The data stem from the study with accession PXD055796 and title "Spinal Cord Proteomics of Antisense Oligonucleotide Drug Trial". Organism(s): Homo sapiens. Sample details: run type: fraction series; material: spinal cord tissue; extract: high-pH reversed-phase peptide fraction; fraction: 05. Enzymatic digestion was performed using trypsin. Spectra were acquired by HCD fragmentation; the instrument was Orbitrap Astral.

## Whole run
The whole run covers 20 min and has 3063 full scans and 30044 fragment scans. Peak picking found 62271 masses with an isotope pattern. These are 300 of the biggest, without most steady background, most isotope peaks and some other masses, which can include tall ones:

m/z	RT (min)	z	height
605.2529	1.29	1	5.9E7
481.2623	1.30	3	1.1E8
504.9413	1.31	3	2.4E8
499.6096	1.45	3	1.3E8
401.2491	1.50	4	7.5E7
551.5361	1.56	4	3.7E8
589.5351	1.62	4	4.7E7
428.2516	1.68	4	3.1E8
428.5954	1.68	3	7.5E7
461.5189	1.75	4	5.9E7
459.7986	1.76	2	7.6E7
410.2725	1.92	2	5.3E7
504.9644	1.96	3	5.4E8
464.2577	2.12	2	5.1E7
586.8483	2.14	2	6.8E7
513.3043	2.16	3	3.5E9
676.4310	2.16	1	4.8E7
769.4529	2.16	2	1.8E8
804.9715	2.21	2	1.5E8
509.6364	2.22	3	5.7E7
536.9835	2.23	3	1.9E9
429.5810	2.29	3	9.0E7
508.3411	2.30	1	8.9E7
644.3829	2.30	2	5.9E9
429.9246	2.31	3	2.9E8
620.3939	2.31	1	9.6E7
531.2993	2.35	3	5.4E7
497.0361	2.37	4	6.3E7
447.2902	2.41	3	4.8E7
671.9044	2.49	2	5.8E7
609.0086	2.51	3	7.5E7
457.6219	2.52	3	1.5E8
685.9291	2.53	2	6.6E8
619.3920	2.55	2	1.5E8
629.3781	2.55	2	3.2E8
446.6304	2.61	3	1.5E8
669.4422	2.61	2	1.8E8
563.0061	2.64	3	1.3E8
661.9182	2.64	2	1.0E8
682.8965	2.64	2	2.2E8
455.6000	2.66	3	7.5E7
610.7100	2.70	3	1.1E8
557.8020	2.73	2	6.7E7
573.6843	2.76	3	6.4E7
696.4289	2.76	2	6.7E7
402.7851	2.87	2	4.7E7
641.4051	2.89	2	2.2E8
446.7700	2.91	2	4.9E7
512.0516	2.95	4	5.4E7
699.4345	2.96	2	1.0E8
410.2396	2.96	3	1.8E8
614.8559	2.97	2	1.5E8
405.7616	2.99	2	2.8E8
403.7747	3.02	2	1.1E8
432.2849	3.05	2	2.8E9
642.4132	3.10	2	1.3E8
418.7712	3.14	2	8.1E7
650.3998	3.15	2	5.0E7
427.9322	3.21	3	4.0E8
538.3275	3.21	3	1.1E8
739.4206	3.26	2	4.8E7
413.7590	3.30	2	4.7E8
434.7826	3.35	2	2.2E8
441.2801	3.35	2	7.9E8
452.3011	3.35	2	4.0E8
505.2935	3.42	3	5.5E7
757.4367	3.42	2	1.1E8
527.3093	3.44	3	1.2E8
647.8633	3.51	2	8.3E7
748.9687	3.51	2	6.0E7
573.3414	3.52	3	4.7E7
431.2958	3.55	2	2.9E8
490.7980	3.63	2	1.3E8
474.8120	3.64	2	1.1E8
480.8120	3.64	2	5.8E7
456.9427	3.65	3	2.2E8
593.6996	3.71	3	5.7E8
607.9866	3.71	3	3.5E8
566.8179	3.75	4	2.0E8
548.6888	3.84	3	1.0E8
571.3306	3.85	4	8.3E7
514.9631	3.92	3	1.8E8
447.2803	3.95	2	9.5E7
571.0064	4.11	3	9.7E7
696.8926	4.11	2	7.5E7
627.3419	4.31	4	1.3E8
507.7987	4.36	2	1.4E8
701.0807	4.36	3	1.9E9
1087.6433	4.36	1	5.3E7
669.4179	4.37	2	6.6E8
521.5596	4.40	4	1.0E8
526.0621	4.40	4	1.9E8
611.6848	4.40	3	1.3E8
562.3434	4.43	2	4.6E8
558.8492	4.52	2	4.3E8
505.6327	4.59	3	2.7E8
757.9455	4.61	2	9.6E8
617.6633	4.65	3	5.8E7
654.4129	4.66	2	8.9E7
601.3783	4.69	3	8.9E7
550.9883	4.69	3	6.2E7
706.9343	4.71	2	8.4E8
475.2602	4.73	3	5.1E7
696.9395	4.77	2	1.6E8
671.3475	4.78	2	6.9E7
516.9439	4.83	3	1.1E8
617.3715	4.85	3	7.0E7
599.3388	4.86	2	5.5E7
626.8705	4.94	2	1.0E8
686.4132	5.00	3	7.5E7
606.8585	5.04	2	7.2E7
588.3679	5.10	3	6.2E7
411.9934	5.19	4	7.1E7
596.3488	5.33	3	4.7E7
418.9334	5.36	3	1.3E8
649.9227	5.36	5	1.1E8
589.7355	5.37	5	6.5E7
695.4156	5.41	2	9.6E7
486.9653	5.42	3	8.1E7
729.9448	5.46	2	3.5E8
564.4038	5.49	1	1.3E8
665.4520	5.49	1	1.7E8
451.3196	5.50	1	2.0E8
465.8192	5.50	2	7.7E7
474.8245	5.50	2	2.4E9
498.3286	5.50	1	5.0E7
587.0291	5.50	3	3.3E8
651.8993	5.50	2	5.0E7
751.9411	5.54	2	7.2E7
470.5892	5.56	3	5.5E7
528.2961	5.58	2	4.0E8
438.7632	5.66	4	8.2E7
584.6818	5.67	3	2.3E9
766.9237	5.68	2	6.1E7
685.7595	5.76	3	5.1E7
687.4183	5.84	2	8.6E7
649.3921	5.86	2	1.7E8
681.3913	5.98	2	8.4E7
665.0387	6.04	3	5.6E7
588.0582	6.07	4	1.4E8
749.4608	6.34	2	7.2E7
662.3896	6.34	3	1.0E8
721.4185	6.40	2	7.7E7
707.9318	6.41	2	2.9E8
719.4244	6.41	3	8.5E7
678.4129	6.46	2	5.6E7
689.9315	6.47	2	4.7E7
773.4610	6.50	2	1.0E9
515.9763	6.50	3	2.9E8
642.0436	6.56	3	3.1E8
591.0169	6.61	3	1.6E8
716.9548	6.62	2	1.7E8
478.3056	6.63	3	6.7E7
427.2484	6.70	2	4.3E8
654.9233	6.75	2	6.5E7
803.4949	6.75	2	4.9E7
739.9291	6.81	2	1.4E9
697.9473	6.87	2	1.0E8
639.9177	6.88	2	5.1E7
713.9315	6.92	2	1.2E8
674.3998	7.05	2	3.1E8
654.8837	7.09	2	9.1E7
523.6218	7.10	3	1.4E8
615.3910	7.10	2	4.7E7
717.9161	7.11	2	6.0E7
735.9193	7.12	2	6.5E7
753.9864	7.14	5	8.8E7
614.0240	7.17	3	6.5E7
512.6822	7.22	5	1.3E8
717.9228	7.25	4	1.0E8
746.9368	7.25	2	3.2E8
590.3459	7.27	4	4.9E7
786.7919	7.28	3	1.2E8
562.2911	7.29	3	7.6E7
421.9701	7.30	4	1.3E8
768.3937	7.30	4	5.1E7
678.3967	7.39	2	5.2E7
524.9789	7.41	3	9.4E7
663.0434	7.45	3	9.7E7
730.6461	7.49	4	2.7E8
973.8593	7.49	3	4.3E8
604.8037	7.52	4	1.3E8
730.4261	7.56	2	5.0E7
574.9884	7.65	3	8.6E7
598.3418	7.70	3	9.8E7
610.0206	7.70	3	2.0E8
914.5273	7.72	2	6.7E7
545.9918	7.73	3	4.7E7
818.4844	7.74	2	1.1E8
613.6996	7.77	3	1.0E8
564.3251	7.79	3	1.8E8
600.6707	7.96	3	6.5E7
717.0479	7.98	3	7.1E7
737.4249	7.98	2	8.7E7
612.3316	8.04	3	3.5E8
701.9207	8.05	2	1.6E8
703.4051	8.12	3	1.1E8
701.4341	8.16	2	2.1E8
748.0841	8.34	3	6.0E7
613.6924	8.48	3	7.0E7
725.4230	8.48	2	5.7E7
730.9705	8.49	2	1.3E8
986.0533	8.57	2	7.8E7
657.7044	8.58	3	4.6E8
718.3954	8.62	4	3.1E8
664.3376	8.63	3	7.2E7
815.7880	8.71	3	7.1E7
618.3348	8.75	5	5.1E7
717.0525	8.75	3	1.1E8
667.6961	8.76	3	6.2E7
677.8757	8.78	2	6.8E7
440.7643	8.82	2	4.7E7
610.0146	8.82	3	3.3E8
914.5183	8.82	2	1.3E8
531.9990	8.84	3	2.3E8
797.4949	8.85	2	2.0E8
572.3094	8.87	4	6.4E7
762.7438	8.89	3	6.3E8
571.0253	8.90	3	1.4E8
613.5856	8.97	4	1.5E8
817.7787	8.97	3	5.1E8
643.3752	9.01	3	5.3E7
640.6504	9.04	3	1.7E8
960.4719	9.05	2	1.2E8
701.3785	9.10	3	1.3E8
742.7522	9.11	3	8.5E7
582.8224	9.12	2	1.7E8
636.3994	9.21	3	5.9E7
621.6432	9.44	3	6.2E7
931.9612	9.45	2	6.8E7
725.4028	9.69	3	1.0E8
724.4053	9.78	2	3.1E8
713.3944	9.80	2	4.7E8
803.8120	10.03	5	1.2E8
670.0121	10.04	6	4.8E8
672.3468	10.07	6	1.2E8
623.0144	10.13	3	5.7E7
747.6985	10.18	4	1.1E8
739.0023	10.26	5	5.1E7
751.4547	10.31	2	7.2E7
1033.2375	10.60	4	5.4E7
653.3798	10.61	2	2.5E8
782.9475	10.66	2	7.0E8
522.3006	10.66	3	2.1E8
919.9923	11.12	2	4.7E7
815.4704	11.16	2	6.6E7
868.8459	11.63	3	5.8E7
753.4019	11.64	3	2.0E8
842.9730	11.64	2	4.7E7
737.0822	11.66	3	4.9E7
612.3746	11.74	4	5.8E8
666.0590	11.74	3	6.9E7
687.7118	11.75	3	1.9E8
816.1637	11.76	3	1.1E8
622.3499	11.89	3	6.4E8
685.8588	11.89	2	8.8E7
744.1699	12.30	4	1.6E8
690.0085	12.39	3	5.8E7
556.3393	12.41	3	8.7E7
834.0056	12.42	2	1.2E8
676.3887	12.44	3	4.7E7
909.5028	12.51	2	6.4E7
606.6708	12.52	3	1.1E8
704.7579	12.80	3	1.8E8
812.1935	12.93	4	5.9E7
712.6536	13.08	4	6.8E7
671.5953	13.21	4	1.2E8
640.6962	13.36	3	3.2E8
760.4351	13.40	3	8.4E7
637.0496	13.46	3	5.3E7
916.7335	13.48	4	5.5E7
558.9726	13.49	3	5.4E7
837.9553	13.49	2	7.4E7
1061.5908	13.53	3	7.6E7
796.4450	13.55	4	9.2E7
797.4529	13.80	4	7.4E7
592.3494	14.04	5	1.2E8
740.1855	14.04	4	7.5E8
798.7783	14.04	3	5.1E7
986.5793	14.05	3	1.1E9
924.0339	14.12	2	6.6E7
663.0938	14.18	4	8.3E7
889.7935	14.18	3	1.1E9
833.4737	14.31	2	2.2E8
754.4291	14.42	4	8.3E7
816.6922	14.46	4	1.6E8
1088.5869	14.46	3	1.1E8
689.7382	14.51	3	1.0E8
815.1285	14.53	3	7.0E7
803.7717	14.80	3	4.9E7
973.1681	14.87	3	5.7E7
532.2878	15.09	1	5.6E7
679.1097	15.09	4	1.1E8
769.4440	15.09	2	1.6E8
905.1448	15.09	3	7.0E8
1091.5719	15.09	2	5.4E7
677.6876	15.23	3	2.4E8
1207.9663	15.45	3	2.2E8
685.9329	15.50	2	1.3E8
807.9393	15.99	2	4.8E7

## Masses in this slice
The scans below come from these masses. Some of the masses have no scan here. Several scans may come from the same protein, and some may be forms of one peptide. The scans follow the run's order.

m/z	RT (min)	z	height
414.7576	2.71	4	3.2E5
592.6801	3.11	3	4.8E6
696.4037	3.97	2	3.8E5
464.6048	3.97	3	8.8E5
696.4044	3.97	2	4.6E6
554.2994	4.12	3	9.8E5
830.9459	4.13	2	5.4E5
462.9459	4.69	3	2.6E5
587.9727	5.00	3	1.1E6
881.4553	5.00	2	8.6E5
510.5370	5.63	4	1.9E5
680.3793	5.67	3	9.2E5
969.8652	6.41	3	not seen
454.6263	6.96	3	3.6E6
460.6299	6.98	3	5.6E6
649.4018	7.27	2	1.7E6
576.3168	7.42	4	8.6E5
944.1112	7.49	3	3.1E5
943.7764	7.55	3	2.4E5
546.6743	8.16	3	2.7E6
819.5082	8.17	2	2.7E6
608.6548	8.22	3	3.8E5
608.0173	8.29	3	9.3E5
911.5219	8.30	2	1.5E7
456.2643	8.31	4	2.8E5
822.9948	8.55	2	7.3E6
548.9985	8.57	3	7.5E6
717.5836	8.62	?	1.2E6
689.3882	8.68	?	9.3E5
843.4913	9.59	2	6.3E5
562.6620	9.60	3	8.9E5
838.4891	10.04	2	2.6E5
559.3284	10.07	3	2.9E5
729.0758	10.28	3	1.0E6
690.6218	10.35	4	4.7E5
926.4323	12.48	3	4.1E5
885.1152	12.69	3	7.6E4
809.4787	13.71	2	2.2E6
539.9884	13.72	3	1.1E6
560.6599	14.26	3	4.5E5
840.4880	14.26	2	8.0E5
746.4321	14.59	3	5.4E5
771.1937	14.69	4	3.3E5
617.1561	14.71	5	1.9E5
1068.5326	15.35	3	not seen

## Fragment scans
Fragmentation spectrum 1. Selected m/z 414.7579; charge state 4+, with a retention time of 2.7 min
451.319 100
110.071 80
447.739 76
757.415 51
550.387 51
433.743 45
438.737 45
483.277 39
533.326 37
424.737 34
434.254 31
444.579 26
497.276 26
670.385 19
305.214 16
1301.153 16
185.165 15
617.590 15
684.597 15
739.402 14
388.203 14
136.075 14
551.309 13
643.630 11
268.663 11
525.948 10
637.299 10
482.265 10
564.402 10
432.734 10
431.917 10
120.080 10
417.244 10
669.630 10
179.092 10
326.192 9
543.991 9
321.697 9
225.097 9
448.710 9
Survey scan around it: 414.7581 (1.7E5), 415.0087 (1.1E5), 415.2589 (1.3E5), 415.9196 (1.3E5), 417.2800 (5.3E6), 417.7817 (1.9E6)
Ion assignments:
451.319  y1
550.387  y2
533.326  b2
670.385  b3
757.415  b4
447.739  b5++
497.276  b6++
739.402  b4-H2O
438.737  b5-H2O++
225.097  int. HS
110.071  imm(H)
305.214  whole tag
Possible peptides:
1) (+304.21)-IDHSHVLVK(+304.21)	99%
From: Up-regulator of cell proliferation (URGCP, Q8TCY9)

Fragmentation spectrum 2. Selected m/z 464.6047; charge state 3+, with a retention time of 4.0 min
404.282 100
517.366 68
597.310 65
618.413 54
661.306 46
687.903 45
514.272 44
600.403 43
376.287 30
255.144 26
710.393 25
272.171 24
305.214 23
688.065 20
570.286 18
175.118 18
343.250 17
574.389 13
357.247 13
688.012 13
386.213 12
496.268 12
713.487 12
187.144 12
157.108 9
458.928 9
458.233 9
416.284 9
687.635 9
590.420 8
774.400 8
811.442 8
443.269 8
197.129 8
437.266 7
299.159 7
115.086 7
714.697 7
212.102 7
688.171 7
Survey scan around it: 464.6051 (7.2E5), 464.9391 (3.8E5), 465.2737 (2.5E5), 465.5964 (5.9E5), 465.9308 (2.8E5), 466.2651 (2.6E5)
Ion assignments:
175.118  y1
272.171  y2
386.213  y3
514.272  y4
661.306  y5
404.282  b1
517.366  b2
618.413  b3
157.108  y1-H2O
255.144  y2-NH3
597.310  y5-CH4SO
710.393  y6-CH4SO
811.442  y7-CH4SO
600.403  b3-H2O
713.487  b4-H2O
376.287  a1
590.420  a3
443.269  parent-CH4SO+++
458.928  parent-NH3+++
212.102  int. NP
305.214  whole tag
Possible peptides:
1) (+304.21)-VITIM(+15.99)QNPR	99%
From: Small ribosomal subunit protein uS13 (RPS18, P62269)

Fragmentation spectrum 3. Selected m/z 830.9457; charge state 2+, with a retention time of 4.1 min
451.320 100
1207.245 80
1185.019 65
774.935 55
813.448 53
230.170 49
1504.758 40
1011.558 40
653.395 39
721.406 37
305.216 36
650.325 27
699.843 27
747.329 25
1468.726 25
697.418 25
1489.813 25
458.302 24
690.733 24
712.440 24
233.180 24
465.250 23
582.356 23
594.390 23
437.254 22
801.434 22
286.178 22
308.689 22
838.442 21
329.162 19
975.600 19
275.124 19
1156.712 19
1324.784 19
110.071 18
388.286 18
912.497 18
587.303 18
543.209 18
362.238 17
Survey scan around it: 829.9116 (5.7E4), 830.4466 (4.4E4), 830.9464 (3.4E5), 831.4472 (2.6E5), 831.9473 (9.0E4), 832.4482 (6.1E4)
Ion assignments:
451.320  y1
582.356  y2
653.395  y3
912.497  y5
1011.558  y6
465.250  b1
650.325  b3
437.254  a1
305.216  whole tag
Possible peptides:
1) (+304.21)-C(+57.02)QGVVC(+57.02)AMK(+304.21)	99%
From: Cold shock domain-containing protein E1 (CSDE1, O75534)

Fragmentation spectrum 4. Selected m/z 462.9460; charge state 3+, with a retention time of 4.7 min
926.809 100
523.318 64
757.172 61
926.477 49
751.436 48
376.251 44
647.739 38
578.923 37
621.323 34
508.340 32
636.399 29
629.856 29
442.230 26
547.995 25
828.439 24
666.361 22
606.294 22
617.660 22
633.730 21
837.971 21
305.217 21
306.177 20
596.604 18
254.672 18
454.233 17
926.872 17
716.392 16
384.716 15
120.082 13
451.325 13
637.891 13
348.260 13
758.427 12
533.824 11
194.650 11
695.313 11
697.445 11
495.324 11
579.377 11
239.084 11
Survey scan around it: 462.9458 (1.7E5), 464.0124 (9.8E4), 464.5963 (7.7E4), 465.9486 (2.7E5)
Ion assignments:
451.325  y1
508.340  y2
254.672  y2++
376.251  b1
523.318  b2
636.399  b3
751.436  b4
348.260  a1
495.324  a2
120.082  imm(F)
Possible peptides:
1) (+304.21)-AFIDQGK(+304.21)	95%
From: GTP:AMP phosphotransferase AK3, mitochondrial (AK3, Q9UIJ7)

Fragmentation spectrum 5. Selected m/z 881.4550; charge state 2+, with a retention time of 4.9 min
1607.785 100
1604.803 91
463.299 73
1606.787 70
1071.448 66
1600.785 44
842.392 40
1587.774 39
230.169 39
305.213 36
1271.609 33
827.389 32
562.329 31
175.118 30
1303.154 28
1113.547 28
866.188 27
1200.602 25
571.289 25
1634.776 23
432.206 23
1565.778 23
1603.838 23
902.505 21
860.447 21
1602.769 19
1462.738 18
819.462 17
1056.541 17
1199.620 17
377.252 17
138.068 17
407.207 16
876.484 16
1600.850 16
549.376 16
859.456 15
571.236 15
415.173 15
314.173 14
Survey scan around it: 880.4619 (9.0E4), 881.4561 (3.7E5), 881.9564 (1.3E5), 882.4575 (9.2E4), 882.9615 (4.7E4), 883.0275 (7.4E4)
Ion assignments:
175.118  y1
432.206  y3
842.392  y7
1056.541  y9
1113.547  y10
1200.602  y11
1271.609  y12
562.329  b2
819.462  b5
1587.774  b12
415.173  y3-NH3
902.505  b6-H2O
1199.620  b9-NH3
463.299  a1
305.213  whole tag
Possible peptides:
1) (+304.21)-WASGLTPAQNC(+57.02)PR	99%
From: Tapasin (TAPBP, O15533)

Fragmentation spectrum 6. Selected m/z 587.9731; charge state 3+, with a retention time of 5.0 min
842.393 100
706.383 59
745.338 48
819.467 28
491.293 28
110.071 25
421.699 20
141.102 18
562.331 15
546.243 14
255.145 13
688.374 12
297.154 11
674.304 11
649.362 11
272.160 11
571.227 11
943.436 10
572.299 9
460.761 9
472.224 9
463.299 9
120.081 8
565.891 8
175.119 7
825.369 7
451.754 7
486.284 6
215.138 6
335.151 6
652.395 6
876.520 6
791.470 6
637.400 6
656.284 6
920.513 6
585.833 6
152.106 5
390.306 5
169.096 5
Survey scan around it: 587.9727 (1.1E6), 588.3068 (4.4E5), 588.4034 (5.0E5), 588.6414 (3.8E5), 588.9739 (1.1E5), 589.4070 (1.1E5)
Same neutral mass as scan 5, in a different charge state and at about the same time. The peaks in common include that scan's b2, b5, y1 and y7.
Ion assignments:
175.119  y1
546.243  y4
674.304  y5
745.338  y6
842.393  y7
421.699  y7++
943.436  y8
472.224  y8++
491.293  b1
562.331  b2
649.362  b3
706.383  b4
819.467  b5
920.513  b6
255.145  y2-NH3
825.369  y7-NH3
688.374  b4-H2O
463.299  a1
791.470  a5
141.102  int. PA-CO
169.096  int. PA
215.138  int. LT
272.160  int. GLT
297.154  int. PAQ
571.227  int. PAQNC(+57.02)
Possible peptides:
1) (+304.21)-WASGLTPAQNC(+57.02)PR	99%
From: Tapasin (TAPBP, O15533)

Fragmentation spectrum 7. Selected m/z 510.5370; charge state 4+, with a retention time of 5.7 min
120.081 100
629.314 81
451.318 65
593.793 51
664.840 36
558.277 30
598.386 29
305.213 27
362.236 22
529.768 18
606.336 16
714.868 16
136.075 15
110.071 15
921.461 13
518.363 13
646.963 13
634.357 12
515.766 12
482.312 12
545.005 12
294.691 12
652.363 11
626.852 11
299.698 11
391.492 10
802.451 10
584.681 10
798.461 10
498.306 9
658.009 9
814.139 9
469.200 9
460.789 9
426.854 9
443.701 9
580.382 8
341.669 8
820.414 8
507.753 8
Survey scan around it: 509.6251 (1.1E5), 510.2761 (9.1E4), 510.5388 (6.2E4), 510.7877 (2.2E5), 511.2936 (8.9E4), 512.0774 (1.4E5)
Ion assignments:
451.318  y1
598.386  y2
299.698  y2++
802.451  y13++
820.414  b5
921.461  b6
529.768  b7++
558.277  b8++
593.793  b9++
629.314  b10++
664.840  b11++
110.071  imm(H)
120.081  imm(F)
305.213  whole tag
Possible peptides:
1) (+304.21)-MAPSETHGAAAIFK(+304.21)	99%
From: Myoferlin (MYOF, Q9NZM1)

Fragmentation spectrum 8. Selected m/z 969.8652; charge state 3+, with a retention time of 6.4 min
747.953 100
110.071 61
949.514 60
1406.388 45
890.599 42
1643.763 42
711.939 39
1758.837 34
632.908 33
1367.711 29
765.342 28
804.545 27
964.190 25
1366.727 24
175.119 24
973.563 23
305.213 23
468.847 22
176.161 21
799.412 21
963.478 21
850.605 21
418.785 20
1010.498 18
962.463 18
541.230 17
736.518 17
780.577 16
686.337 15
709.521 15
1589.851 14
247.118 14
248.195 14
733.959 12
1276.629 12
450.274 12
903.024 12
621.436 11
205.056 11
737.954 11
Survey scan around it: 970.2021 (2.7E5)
Ion assignments:
175.119  y1
799.412  y7
962.463  y8
1276.629  y11
1643.763  y14
1758.837  y15
850.605  b2
632.908  b6++
747.953  b8++
973.563  b12++
541.230  y5-NH3
709.521  a1
964.190  parent-NH3+++
110.071  imm(H)
305.213  whole tag
Possible peptides:
1) (+304.21)-K(+304.21)LISVDTEHSNIYLQNGPDR	90%
From: Ceruloplasmin (CP, P00450)

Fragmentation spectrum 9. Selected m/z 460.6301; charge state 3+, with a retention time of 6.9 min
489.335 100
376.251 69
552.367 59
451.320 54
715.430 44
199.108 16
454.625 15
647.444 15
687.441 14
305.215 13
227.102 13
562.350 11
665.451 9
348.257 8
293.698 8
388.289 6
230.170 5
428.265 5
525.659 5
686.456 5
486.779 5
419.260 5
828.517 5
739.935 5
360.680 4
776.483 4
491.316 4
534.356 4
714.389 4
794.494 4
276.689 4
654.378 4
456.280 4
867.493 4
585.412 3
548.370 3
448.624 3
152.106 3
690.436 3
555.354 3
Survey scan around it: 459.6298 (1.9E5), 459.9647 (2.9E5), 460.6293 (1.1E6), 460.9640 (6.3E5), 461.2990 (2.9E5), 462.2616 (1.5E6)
Ion assignments:
451.320  y1
552.367  y2
276.689  y2++
665.451  y3
794.494  y4
376.251  b1
489.335  b2
715.430  b4
828.517  b5
534.356  y2-H2O
647.444  y3-H2O
776.483  y4-H2O
348.257  a1
454.625  parent-H2O+++
690.436  parent++
199.108  int. PE-CO
227.102  int. PE
305.215  whole tag
Possible peptides:
1) (+304.21)-AIPELTK(+304.21)	60%
2) (+304.21)-ALPELTK(+304.21)	35%
From: Catenin beta-1 (CTNNB1, P35222) (or a close relative)

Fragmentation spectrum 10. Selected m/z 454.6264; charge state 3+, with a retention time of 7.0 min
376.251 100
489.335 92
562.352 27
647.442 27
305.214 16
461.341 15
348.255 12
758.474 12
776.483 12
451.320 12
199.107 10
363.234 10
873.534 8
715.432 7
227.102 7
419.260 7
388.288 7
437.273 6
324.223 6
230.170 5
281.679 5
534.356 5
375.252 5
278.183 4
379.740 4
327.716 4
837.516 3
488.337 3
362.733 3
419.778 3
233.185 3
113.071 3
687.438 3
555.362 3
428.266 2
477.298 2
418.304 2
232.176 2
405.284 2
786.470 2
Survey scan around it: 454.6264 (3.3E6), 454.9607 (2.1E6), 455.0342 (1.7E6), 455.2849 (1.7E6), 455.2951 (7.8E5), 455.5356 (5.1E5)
Ion assignments:
451.320  y1
534.356  y2
647.442  y3
324.223  y3++
776.483  y4
873.534  y5
437.273  y5++
376.251  b1
489.335  b2
715.432  b4
758.474  y4-H2O
379.740  y4-H2O++
428.266  y5-H2O++
348.255  a1
461.341  a2
687.438  a4
199.107  int. PE-CO
227.102  int. PE
305.214  whole tag
Possible peptides:
1) (+304.21)-AIPELT(-18.01)K(+304.21)	55%
2) (+304.21)-ALPELT(-18.01)K(+304.21)	30%
From: Catenin beta-1 (CTNNB1, P35222) (or a close relative)

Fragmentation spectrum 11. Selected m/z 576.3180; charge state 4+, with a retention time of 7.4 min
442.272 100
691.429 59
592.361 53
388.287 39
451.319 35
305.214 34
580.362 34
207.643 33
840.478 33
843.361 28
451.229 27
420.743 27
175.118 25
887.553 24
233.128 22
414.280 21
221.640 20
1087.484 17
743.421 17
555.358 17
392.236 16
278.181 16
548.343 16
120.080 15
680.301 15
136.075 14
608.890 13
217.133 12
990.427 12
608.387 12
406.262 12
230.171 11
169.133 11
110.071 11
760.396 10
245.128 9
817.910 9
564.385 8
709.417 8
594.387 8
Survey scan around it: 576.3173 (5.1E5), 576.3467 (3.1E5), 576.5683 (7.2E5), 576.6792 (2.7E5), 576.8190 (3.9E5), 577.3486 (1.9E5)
Ion assignments:
175.118  y1
451.229  y3
680.301  y5
843.361  y6
990.427  y7
1087.484  y8
760.396  y9++
817.910  y10++
442.272  b1
221.640  b1++
555.358  b2
278.181  b2++
392.236  b4++
608.387  b5++
414.280  a1
217.133  int. PF-CO
245.128  int. PF
110.071  imm(H)
120.080  imm(F)
136.075  imm(Y)
305.214  whole tag
608.890  b5++ M+1
Possible peptides:
1) (+304.21)-HLLDK(+304.21)PFYNDFER	99%
From: Polyunsaturated fatty acid 5-lipoxygenase (ALOX5, P09917)

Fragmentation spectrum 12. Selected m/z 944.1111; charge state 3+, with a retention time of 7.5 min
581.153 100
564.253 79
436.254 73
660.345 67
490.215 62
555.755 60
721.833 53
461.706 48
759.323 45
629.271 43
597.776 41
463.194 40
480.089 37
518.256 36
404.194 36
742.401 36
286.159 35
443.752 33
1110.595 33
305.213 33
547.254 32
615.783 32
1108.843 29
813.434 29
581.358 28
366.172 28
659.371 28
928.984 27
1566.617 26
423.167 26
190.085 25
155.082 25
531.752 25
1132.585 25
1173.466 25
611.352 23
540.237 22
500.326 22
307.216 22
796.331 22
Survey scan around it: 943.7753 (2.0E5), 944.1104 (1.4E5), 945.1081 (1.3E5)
Ion assignments:
611.352  y2
1110.595  y7
436.254  b1
660.345  b3
404.194  b4++
461.706  b5++
490.215  b6++
629.271  b8++
796.331  b11++
463.194  int. YGNQ
305.213  whole tag
Possible peptides:
1) (+304.21)-MHSM(+15.99)N(+0.98)GFMYGNQPGLTMC(+57.02)K(+304.21) isolated at M+1	60%
2) something else	40%
From: Ceruloplasmin (CP, P00450), if the peptide is right

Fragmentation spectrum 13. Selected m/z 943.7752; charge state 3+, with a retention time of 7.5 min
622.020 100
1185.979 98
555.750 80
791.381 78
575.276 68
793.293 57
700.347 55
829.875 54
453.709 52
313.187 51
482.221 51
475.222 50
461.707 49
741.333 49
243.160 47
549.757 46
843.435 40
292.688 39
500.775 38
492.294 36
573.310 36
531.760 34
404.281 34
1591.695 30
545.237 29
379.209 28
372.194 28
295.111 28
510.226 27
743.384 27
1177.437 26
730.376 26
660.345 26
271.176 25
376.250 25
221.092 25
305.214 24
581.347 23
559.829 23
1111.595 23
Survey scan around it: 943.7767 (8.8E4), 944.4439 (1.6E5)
Ion assignments:
843.435  y4
573.310  b2
660.345  b3
791.381  b4
453.709  b5++
482.221  b6++
555.750  b7++
305.214  whole tag
Possible peptides:
1) (+304.21)-MHSMN(+0.98)GFMYGNQP(+15.99)GLTMC(+57.02)K(+304.21)	45%
2) (+304.21)-MHSMN(+0.98)GFM(+15.99)YGNQPGLTMC(+57.02)K(+304.21)	20%
3) something else	35%
From: Ceruloplasmin (CP, P00450), if the peptide is right

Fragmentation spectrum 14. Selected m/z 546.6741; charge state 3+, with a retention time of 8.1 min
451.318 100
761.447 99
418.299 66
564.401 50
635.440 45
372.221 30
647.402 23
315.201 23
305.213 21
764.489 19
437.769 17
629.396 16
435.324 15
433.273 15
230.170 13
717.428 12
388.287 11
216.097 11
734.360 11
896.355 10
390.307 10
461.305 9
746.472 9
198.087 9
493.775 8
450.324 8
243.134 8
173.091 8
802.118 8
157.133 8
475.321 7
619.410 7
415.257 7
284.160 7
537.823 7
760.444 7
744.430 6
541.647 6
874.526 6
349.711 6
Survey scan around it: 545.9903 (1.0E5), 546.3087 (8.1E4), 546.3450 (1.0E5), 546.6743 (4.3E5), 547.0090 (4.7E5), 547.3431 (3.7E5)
Ion assignments:
451.318  y1
564.401  y2
635.440  y3
764.489  y4
418.299  b1
647.402  b3
761.447  b4
874.526  b5
746.472  y4-H2O
537.823  y7-H2O++
629.396  b3-H2O
390.307  a1
619.410  a3
198.087  int. TN-H2O
216.097  int. TN
243.134  int. IE
305.213  whole tag
Possible peptides:
1) (+304.21)-LQTNIEALK(+304.21)	99%
From: Myoferlin (MYOF, Q9NZM1)

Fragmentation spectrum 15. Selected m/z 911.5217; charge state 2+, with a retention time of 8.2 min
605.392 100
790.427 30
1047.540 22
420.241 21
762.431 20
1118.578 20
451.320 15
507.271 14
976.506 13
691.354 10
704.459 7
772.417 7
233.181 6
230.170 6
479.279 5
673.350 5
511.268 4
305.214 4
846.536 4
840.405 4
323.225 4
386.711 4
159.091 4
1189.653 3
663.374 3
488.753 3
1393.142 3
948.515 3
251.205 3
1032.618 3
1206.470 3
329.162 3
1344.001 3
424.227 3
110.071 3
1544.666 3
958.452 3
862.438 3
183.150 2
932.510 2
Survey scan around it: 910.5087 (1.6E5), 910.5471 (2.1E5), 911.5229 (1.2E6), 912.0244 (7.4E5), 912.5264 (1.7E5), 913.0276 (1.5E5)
Ion assignments:
451.320  y1
605.392  y3
704.459  y4
846.536  y6
1032.618  y7
420.241  b1
507.271  b2
691.354  b4
790.427  b5
976.506  b6
1047.540  b7
1118.578  b8
673.350  b4-H2O
772.417  b5-H2O
479.279  a2
762.431  a5
948.515  a6
329.162  int. WAA
159.091  imm(W)
305.214  whole tag
Possible peptides:
1) (+304.21)-DSPSVWAAVPGK(+304.21)	99%
From: Profilin-1 (PFN1, P07737)

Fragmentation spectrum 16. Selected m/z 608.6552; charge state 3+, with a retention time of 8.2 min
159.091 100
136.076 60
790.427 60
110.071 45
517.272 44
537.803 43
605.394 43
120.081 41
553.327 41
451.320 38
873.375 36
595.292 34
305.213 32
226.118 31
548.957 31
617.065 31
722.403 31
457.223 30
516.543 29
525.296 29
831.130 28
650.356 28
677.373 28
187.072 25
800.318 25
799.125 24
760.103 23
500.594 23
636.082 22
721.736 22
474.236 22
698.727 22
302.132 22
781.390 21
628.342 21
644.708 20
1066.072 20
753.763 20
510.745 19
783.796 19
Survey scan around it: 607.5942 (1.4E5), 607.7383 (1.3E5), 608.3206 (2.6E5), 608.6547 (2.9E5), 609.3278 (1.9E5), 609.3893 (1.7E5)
Ion assignments: no assignments
Possible peptides: unidentified

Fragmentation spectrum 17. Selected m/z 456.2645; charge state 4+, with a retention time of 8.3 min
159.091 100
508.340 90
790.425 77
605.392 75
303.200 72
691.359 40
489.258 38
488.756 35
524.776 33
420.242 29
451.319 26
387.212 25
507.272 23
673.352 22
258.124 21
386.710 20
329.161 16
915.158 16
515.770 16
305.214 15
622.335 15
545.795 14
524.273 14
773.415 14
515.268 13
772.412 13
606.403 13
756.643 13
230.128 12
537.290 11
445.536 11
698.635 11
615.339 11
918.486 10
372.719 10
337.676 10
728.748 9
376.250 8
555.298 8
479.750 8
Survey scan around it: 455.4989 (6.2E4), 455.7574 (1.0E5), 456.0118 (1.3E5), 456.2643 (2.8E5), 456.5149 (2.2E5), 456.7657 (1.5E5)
Same neutral mass as scan 15, in a different charge state and at about the same time. Recurring here: that scan's b1, b2, b4, b5, y1 and y3.
Ion assignments:
451.319  y1
508.340  y2
605.392  y3
303.200  y3++
420.242  b1
507.272  b2
691.359  b4
790.425  b5
489.258  b2-H2O
673.352  b4-H2O
772.412  b5-H2O
230.128  int. WA-CO
258.124  int. WA
329.161  int. WAA
159.091  imm(W)
305.214  whole tag
773.415  b5-H2O M+1
Possible peptides:
1) (+304.21)-DSPSVWAAVPGK(+304.21)	99%
From: Profilin-1 (PFN1, P07737)

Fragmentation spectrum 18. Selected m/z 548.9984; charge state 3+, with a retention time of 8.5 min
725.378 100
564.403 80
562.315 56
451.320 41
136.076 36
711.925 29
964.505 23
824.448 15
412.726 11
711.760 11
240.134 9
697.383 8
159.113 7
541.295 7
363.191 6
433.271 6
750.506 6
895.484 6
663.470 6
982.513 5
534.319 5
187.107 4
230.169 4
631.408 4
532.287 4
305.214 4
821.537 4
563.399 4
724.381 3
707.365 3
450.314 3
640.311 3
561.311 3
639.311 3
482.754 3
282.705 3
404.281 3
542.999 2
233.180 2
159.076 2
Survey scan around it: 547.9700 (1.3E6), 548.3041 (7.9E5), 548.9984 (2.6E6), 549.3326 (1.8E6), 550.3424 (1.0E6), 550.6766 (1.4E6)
Ion assignments:
451.320  y1
564.403  y2
282.705  y2++
663.470  y3
750.506  y4
821.537  y5
433.271  b2
562.315  b3
725.378  b4
824.448  b5
895.484  b6
982.513  b7
707.365  b4-H2O
964.505  b7-H2O
534.319  a3
697.383  a4
542.999  parent-H2O+++
159.076  int. AS
159.113  int. SV-CO
187.107  int. SV
136.076  imm(Y)
305.214  whole tag
Possible peptides:
1) (+304.21)-GAEYVASVLK(+304.21)	99%
From: Scinderin (SCIN, Q9Y6U3)

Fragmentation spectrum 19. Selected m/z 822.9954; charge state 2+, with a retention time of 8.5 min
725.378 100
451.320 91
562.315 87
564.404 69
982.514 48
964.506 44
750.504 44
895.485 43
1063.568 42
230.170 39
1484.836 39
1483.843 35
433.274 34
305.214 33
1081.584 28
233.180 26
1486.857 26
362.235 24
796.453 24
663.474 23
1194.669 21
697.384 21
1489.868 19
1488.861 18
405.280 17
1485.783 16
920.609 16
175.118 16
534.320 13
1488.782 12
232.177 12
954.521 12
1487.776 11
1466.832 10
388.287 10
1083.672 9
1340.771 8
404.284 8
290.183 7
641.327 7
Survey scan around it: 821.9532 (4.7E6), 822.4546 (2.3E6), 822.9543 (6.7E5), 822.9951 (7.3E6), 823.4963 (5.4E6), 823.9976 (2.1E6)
Same neutral mass as scan 18, in a different charge state and at about the same time. Recurring here: that scan's b3, b4, b6, b7, y1, y2, y3 and y4.
Ion assignments:
451.320  y1
564.404  y2
663.474  y3
750.504  y4
920.609  y6
1083.672  y7
362.235  b1
433.274  b2
562.315  b3
725.378  b4
895.485  b6
982.514  b7
1081.584  b8
1194.669  b9
964.506  b7-H2O
1063.568  b8-H2O
405.280  a2
534.320  a3
697.384  a4
954.521  a7
305.214  whole tag
Possible peptides:
1) (+304.21)-GAEYVASVLK(+304.21)	99%
From: Scinderin (SCIN, Q9Y6U3)

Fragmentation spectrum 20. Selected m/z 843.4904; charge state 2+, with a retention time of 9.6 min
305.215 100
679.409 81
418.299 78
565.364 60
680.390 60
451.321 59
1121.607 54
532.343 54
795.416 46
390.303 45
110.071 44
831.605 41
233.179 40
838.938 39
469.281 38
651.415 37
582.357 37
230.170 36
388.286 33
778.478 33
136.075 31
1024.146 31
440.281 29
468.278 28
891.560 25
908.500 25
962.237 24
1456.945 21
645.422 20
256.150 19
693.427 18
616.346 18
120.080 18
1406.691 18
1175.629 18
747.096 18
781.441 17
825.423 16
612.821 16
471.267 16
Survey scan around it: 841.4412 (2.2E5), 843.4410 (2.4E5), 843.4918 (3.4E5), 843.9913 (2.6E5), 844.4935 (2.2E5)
Ion assignments:
451.321  y1
565.364  y2
680.390  y3
795.416  y4
908.500  y5
418.299  b1
532.343  b2
679.409  b3
778.478  b4
891.560  b5
1121.607  b7
390.303  a1
651.415  a3
120.080  imm(F)
305.215  whole tag
Possible peptides:
1) (+304.21)-INFVIDN(+0.98)NK(+304.21)	99%
From: Cold shock domain-containing protein E1 (CSDE1, O75534)

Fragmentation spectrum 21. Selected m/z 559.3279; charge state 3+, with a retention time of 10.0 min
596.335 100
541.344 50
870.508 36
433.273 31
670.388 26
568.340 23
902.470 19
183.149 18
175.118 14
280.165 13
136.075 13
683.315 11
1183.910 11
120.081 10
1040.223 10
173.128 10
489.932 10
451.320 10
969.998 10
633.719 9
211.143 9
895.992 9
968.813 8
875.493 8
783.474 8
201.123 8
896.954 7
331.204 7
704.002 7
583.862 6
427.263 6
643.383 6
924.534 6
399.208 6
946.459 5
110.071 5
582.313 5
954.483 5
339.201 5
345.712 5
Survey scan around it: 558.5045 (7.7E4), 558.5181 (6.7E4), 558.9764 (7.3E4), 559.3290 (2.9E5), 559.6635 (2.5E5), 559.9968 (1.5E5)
Ion assignments:
175.118  y1
331.204  y3
541.344  y5
670.388  y6
783.474  y7
870.508  y8
433.273  b2
596.335  b3
427.263  y4-NH3
875.493  b6-H2O
568.340  a3
173.128  int. LS-CO
183.149  int. PL-CO
201.123  int. LS
211.143  int. PL
136.075  imm(Y)
Possible peptides:
1) (+304.21)-GAYPLSIEPIGVR	99%
From: Ceruloplasmin (CP, P00450)

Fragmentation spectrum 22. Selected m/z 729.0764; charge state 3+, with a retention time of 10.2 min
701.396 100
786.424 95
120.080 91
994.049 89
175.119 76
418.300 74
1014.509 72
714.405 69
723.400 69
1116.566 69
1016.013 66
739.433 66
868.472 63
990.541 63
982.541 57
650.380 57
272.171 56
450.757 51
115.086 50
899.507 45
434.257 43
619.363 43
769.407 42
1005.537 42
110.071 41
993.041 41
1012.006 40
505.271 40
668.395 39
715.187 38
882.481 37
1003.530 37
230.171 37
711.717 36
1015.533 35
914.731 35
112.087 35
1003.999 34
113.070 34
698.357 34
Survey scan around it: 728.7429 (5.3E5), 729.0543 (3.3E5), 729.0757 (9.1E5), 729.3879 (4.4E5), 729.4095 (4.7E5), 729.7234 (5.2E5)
Ion assignments:
175.119  y1
272.171  y2
786.424  y7
899.507  y8
418.300  b1
668.395  b3
739.433  b4
868.472  b5
698.357  y6-NH3
882.481  y8-NH3
650.380  b3-H2O
112.087  imm(R-NH3)
120.080  imm(F)
Possible peptides:
1) (+304.21)-IYSAERFLIATGERPR isolated at M+2	90%
From: Thioredoxin reductase 1, cytoplasmic (TXNRD1, Q16881)

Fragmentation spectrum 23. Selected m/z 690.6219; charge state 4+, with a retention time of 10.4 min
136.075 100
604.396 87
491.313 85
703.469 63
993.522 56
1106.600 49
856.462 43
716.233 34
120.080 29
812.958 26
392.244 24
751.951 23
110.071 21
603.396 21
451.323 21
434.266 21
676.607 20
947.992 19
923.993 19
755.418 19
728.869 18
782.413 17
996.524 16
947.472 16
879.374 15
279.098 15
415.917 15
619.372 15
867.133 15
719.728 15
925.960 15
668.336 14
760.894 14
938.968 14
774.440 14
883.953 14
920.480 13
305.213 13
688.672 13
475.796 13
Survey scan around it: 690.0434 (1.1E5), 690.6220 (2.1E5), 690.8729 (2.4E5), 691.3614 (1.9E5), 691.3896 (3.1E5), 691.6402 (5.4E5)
Ion assignments:
755.418  y6
856.462  y7
993.522  y8
1106.600  y9
782.413  y13++
947.472  y16++
392.244  b1
491.313  b2
604.396  b3
703.469  b4
938.968  y16-NH3++
279.098  int. YD
110.071  imm(H)
136.075  imm(Y)
305.213  whole tag
Possible peptides:
1) (+304.21)-SVIVYDTNTENILHTLTQHTR	99%
From: WD repeat, SAM and U-box domain-containing protein 1 (WDSUB1, Q8N9V3)

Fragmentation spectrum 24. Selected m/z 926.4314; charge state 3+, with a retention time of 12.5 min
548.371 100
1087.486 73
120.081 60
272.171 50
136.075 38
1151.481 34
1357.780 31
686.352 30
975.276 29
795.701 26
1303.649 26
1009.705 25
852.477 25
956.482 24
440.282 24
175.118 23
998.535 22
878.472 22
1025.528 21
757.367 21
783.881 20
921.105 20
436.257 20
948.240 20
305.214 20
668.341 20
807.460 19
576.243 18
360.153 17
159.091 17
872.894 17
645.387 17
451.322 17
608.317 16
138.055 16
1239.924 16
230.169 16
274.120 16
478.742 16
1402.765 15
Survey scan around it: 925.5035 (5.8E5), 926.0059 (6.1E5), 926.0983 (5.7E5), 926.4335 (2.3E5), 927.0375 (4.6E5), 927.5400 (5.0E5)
Ion assignments:
175.118  y1
1151.481  y10
576.243  y10++
436.257  b1
686.352  b3
956.482  b6
1087.486  y10-CH4SO
668.341  b3-H2O
120.081  imm(F)
136.075  imm(Y)
305.214  whole tag
Possible peptides:
1) (+304.21)-MYSVNGYTFGSLPGLSM(+15.99)C(+57.02)AEDR isolated at M+2	30%
2) (+304.21)-MYSVNGYTFGSLP(+15.99)GLSMC(+57.02)AEDR isolated at M+2	25%
3) something else	45%
From: Ceruloplasmin (CP, P00450), if the peptide is right

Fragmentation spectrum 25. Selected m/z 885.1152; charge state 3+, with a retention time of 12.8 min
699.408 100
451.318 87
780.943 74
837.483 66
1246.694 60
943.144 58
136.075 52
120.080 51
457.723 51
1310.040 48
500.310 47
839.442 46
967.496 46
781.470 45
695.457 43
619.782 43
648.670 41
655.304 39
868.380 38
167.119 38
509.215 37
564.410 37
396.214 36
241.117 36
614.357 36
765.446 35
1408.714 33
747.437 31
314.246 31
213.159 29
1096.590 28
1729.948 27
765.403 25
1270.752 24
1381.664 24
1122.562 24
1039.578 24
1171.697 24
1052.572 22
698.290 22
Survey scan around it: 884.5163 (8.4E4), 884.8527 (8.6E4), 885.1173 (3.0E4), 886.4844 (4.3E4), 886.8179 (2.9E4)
Ion assignments: no assignments
Possible peptides: no reliable match

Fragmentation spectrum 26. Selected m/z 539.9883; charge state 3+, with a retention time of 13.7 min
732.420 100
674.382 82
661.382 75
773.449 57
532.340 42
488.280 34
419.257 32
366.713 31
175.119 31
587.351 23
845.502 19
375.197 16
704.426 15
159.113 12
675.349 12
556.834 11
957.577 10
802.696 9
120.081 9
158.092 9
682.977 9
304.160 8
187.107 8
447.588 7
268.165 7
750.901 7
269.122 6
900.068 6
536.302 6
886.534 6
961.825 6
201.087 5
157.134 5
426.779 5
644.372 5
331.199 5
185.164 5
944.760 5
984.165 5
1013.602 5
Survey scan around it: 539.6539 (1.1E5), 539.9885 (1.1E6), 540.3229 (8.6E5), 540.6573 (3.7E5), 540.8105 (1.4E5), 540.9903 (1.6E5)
Ion assignments:
175.119  y1
304.160  y2
375.197  y3
488.280  y4
587.351  y5
674.382  y6
773.449  y7
886.534  y8
957.577  y9
419.257  b1
532.340  b2
661.382  b3
732.420  b4
845.502  b5
158.092  y1-NH3
1013.602  b7-H2O
704.426  a4
159.113  int. VS-CO
187.107  int. VS
201.087  int. EA
Possible peptides:
1) (+304.21)-NLEAIVSVIAER	99%
From: Polyunsaturated fatty acid 5-lipoxygenase (ALOX5, P09917)

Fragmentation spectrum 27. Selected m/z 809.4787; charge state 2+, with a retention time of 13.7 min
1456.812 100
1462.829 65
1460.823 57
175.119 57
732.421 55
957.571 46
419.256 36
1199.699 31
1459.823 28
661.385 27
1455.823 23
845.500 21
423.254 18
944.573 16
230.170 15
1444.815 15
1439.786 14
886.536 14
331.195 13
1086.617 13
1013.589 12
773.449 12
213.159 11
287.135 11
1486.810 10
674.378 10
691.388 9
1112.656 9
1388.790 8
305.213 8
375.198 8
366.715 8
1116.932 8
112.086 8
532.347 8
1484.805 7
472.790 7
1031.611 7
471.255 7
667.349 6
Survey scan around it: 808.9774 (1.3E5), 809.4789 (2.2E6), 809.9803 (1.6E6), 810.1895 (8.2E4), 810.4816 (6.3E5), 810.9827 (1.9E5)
The same neutral mass as scan 26, at another charge and at about the same time. The peaks in common include that scan's b4, b5, y1, y3, y6, y7, y8 and y9.
Ion assignments:
175.119  y1
375.198  y3
674.378  y6
773.449  y7
886.536  y8
957.571  y9
1086.617  y10
1199.699  y11
419.256  b1
532.347  b2
661.385  b3
732.421  b4
845.500  b5
944.573  b6
1031.611  b7
287.135  y2-NH3
471.255  y4-NH3
1013.589  b7-H2O
1112.656  b8-H2O
213.159  int. IV
112.086  imm(R-NH3)
305.213  whole tag
Possible peptides:
1) (+304.21)-NLEAIVSVIAER	99%
From: Polyunsaturated fatty acid 5-lipoxygenase (ALOX5, P09917)

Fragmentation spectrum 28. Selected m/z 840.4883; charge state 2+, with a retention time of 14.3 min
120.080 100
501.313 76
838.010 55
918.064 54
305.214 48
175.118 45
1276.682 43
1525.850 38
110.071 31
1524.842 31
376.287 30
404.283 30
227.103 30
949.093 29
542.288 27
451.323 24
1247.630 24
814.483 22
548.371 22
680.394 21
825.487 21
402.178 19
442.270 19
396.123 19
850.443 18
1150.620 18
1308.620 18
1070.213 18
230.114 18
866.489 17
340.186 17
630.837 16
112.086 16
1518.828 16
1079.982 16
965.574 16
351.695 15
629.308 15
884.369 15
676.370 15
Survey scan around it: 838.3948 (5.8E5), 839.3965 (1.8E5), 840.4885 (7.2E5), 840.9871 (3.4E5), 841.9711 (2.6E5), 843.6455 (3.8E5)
Ion assignments:
175.118  y1
501.313  y4
814.483  y7
1276.682  y11
404.283  b1
680.394  b3
866.489  b5
965.574  b6
376.287  a1
112.086  imm(R-NH3)
120.080  imm(F)
305.214  whole tag
Possible peptides:
1) (+304.21)-VFESVVVDVLNR	99%
From: Intermembrane lipid transfer protein VPS13A (VPS13A, Q96RL7)

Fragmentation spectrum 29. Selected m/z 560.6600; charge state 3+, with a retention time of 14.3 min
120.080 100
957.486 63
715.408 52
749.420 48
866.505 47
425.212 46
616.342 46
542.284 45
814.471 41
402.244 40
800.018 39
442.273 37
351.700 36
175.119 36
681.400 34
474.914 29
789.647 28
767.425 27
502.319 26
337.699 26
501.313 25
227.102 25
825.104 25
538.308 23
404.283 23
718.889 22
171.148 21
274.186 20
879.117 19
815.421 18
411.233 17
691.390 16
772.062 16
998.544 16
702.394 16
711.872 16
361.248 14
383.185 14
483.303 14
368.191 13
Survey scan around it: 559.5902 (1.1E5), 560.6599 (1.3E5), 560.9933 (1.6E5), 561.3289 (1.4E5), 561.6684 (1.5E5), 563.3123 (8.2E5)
The same neutral mass as scan 28, at another charge and at about the same time. Recurring here: scan 28's b1, b5, y1, y4 and y7.
Ion assignments:
175.119  y1
402.244  y3
501.313  y4
616.342  y5
715.408  y6
814.471  y7
404.283  b1
767.425  b4
866.505  b5
483.303  y4-H2O
749.420  b4-H2O
120.080  imm(F)
Possible peptides:
1) (+304.21)-VFESVVVDVLNR	99%
From: Intermembrane lipid transfer protein VPS13A (VPS13A, Q96RL7)

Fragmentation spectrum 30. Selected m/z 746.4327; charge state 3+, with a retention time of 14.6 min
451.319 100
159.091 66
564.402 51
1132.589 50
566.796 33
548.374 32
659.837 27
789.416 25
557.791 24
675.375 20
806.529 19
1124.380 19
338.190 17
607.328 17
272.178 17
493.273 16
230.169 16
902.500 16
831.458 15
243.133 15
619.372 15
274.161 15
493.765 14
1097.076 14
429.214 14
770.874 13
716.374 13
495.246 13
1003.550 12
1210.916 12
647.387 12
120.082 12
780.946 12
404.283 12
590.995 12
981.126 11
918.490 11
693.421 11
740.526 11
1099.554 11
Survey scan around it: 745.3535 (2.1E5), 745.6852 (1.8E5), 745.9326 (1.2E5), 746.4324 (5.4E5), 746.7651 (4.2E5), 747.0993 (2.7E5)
Ion assignments:
451.319  y1
564.402  y2
806.529  y4
675.375  b3
789.416  b4
902.500  b5
1003.550  b6
1132.589  b7
243.133  int. IE
429.214  int. EWI
159.091  imm(W)
Possible peptides:
1) (+304.21)-NQQNLTEWIEILK(+304.21)	99%
From: Importin-7 (IPO7, O95373)

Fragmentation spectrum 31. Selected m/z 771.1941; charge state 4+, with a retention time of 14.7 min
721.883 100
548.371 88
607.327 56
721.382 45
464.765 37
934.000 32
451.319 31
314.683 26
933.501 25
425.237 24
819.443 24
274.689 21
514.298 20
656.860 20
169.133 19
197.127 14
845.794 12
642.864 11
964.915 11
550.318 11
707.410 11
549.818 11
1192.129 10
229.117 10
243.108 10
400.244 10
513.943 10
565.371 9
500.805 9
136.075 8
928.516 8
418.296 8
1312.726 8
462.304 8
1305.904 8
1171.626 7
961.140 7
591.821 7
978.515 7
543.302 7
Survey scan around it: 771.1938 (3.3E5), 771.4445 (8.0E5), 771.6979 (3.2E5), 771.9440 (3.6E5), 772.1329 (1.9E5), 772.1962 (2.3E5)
Ion assignments:
451.319  y1
548.371  y2
274.689  y2++
418.296  b1
565.371  b2
400.244  b4++
928.516  b5
464.765  b5++
514.298  b6++
549.818  b7++
607.327  b8++
1312.726  b9
656.860  b9++
721.382  b10++
819.443  b12++
933.501  b14++
169.133  int. PV-CO
197.127  int. PV
229.117  int. EV
243.108  int. QN
425.237  int. VEPV
550.318  b7++ M+1
934.000  b14++ M+1
Possible peptides:
1) (+304.21)-LFPHEVADVEPVLDLVTIQNPK(+304.21)	99%
From: Tubulin-specific chaperone D (TBCD, Q9BTW9)

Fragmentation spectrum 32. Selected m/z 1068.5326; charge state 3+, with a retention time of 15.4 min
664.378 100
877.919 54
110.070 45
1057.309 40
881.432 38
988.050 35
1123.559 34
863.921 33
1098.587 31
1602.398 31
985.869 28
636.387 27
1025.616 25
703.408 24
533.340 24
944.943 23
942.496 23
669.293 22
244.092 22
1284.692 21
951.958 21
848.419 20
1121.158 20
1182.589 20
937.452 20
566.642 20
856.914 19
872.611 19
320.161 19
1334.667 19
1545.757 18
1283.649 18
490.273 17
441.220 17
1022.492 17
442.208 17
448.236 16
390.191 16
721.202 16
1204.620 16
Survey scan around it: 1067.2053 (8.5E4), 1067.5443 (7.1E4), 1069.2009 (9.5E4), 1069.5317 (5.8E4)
Ion assignments:
1098.587  y9
1284.692  y10
1283.649  y20++
881.432  b5
1123.559  b7
1204.620  b8-H2O
877.919  b12-H2O++
951.958  b13-NH3++
110.070  imm(H)
Possible peptides:
1) (+304.21)-FGEENIEVYHSYFWPLEWTIPSR	60%
2) something else	40%
From: Thioredoxin reductase 1, cytoplasmic (TXNRD1, Q16881), if the peptide is right

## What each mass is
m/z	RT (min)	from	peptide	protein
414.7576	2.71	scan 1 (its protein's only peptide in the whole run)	(+304.21)-IDHSHVLVK(+304.21)	URGCP (rests on one peptide)
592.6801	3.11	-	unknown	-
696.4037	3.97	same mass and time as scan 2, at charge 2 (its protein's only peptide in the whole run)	(+304.21)-VITIM(+15.99)QNPR	RPS18 (rests on one peptide)
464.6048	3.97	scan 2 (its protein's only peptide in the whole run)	(+304.21)-VITIM(+15.99)QNPR	RPS18 (rests on one peptide)
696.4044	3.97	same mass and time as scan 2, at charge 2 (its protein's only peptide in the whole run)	(+304.21)-VITIM(+15.99)QNPR	RPS18 (rests on one peptide)
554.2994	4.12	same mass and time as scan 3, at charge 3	(+304.21)-C(+57.02)QGVVC(+57.02)AMK(+304.21)	CSDE1
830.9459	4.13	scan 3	(+304.21)-C(+57.02)QGVVC(+57.02)AMK(+304.21)	CSDE1
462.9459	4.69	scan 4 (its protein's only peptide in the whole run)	(+304.21)-AFIDQGK(+304.21)	AK3 (rests on one peptide)
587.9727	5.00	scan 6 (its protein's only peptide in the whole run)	(+304.21)-WASGLTPAQNC(+57.02)PR	TAPBP (rests on one peptide)
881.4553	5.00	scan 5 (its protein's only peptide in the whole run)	(+304.21)-WASGLTPAQNC(+57.02)PR	TAPBP (rests on one peptide)
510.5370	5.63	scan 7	(+304.21)-MAPSETHGAAAIFK(+304.21)	MYOF
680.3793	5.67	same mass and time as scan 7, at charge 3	(+304.21)-MAPSETHGAAAIFK(+304.21)	MYOF
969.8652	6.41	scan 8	(+304.21)-K(+304.21)LISVDTEHSNIYLQNGPDR	CP
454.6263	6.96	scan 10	(+304.21)-AIPELT(-18.01)K(+304.21) (I or L uncertain)	CTNNB1 (or a close relative)
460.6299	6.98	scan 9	(+304.21)-AIPELTK(+304.21) (I or L uncertain)	CTNNB1 (or a close relative)
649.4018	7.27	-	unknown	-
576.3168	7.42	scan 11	(+304.21)-HLLDK(+304.21)PFYNDFER	ALOX5
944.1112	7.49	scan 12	(+304.21)-MHSM(+15.99)N(+0.98)GFMYGNQPGLTMC(+57.02)K(+304.21) isolated at M+1 (uncertain)	CP, if the peptide is right
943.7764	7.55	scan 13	(+304.21)-MHSMN(+0.98)GFMYGNQP(+15.99)GLTMC(+57.02)K(+304.21) (only a guess)	CP, if the peptide is right
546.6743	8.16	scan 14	(+304.21)-LQTNIEALK(+304.21)	MYOF
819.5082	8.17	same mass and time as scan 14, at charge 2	(+304.21)-LQTNIEALK(+304.21)	MYOF
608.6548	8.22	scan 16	unknown	-
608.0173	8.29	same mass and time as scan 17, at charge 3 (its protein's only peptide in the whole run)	(+304.21)-DSPSVWAAVPGK(+304.21)	PFN1 (rests on one peptide)
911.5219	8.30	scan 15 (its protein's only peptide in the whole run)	(+304.21)-DSPSVWAAVPGK(+304.21)	PFN1 (rests on one peptide)
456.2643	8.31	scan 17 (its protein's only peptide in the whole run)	(+304.21)-DSPSVWAAVPGK(+304.21)	PFN1 (rests on one peptide)
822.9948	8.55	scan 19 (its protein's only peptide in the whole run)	(+304.21)-GAEYVASVLK(+304.21)	SCIN (rests on one peptide)
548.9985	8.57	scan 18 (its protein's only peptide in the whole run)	(+304.21)-GAEYVASVLK(+304.21)	SCIN (rests on one peptide)
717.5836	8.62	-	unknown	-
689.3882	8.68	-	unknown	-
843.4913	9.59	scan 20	(+304.21)-INFVIDN(+0.98)NK(+304.21)	CSDE1
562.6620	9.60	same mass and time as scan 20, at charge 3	(+304.21)-INFVIDN(+0.98)NK(+304.21)	CSDE1
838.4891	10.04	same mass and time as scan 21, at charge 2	(+304.21)-GAYPLSIEPIGVR	CP
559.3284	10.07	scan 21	(+304.21)-GAYPLSIEPIGVR	CP
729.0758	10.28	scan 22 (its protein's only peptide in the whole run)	(+304.21)-IYSAERFLIATGERPR isolated at M+2	TXNRD1 (rests on one peptide)
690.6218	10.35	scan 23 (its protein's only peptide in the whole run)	(+304.21)-SVIVYDTNTENILHTLTQHTR	WDSUB1 (rests on one peptide)
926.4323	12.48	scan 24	(+304.21)-MYSVNGYTFGSLPGLSM(+15.99)C(+57.02)AEDR isolated at M+2 (only a guess)	CP, if the peptide is right
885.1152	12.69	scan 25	unknown	-
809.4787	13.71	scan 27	(+304.21)-NLEAIVSVIAER	ALOX5
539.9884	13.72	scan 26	(+304.21)-NLEAIVSVIAER	ALOX5
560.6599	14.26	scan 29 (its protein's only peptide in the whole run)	(+304.21)-VFESVVVDVLNR	VPS13A (rests on one peptide)
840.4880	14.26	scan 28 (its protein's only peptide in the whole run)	(+304.21)-VFESVVVDVLNR	VPS13A (rests on one peptide)
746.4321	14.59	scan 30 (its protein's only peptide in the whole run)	(+304.21)-NQQNLTEWIEILK(+304.21)	IPO7 (rests on one peptide)
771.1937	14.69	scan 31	(+304.21)-LFPHEVADVEPVLDLVTIQNPK(+304.21)	TBCD
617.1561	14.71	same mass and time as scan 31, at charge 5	(+304.21)-LFPHEVADVEPVLDLVTIQNPK(+304.21)	TBCD
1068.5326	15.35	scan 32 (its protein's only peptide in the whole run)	(+304.21)-FGEENIEVYHSYFWPLEWTIPSR (uncertain)	TXNRD1, if the peptide is right (rests on one peptide)

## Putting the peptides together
- Scans 3 and 20: 2 peptides of Cold shock domain-containing protein E1 (CSDE1, O75534). These scans cover residues 158-166 and 186-194 of its 798 residues.
- Scans 7 and 14: 2 peptides of Myoferlin (MYOF, Q9NZM1). These scans cover residues 667-675 and 1080-1093 of its 2061 residues.
- Scans 8 and 21: 2 peptides of Ceruloplasmin (CP, P00450). These scans cover residues 43-62 and 469-481 of its 1065 residues. Scans 12, 13 and 24 may belong here too.
- Scans 11, 26 and 27: 2 peptides of Polyunsaturated fatty acid 5-lipoxygenase (ALOX5, P09917). These scans cover residues 36-48 and 641-652 of its 674 residues.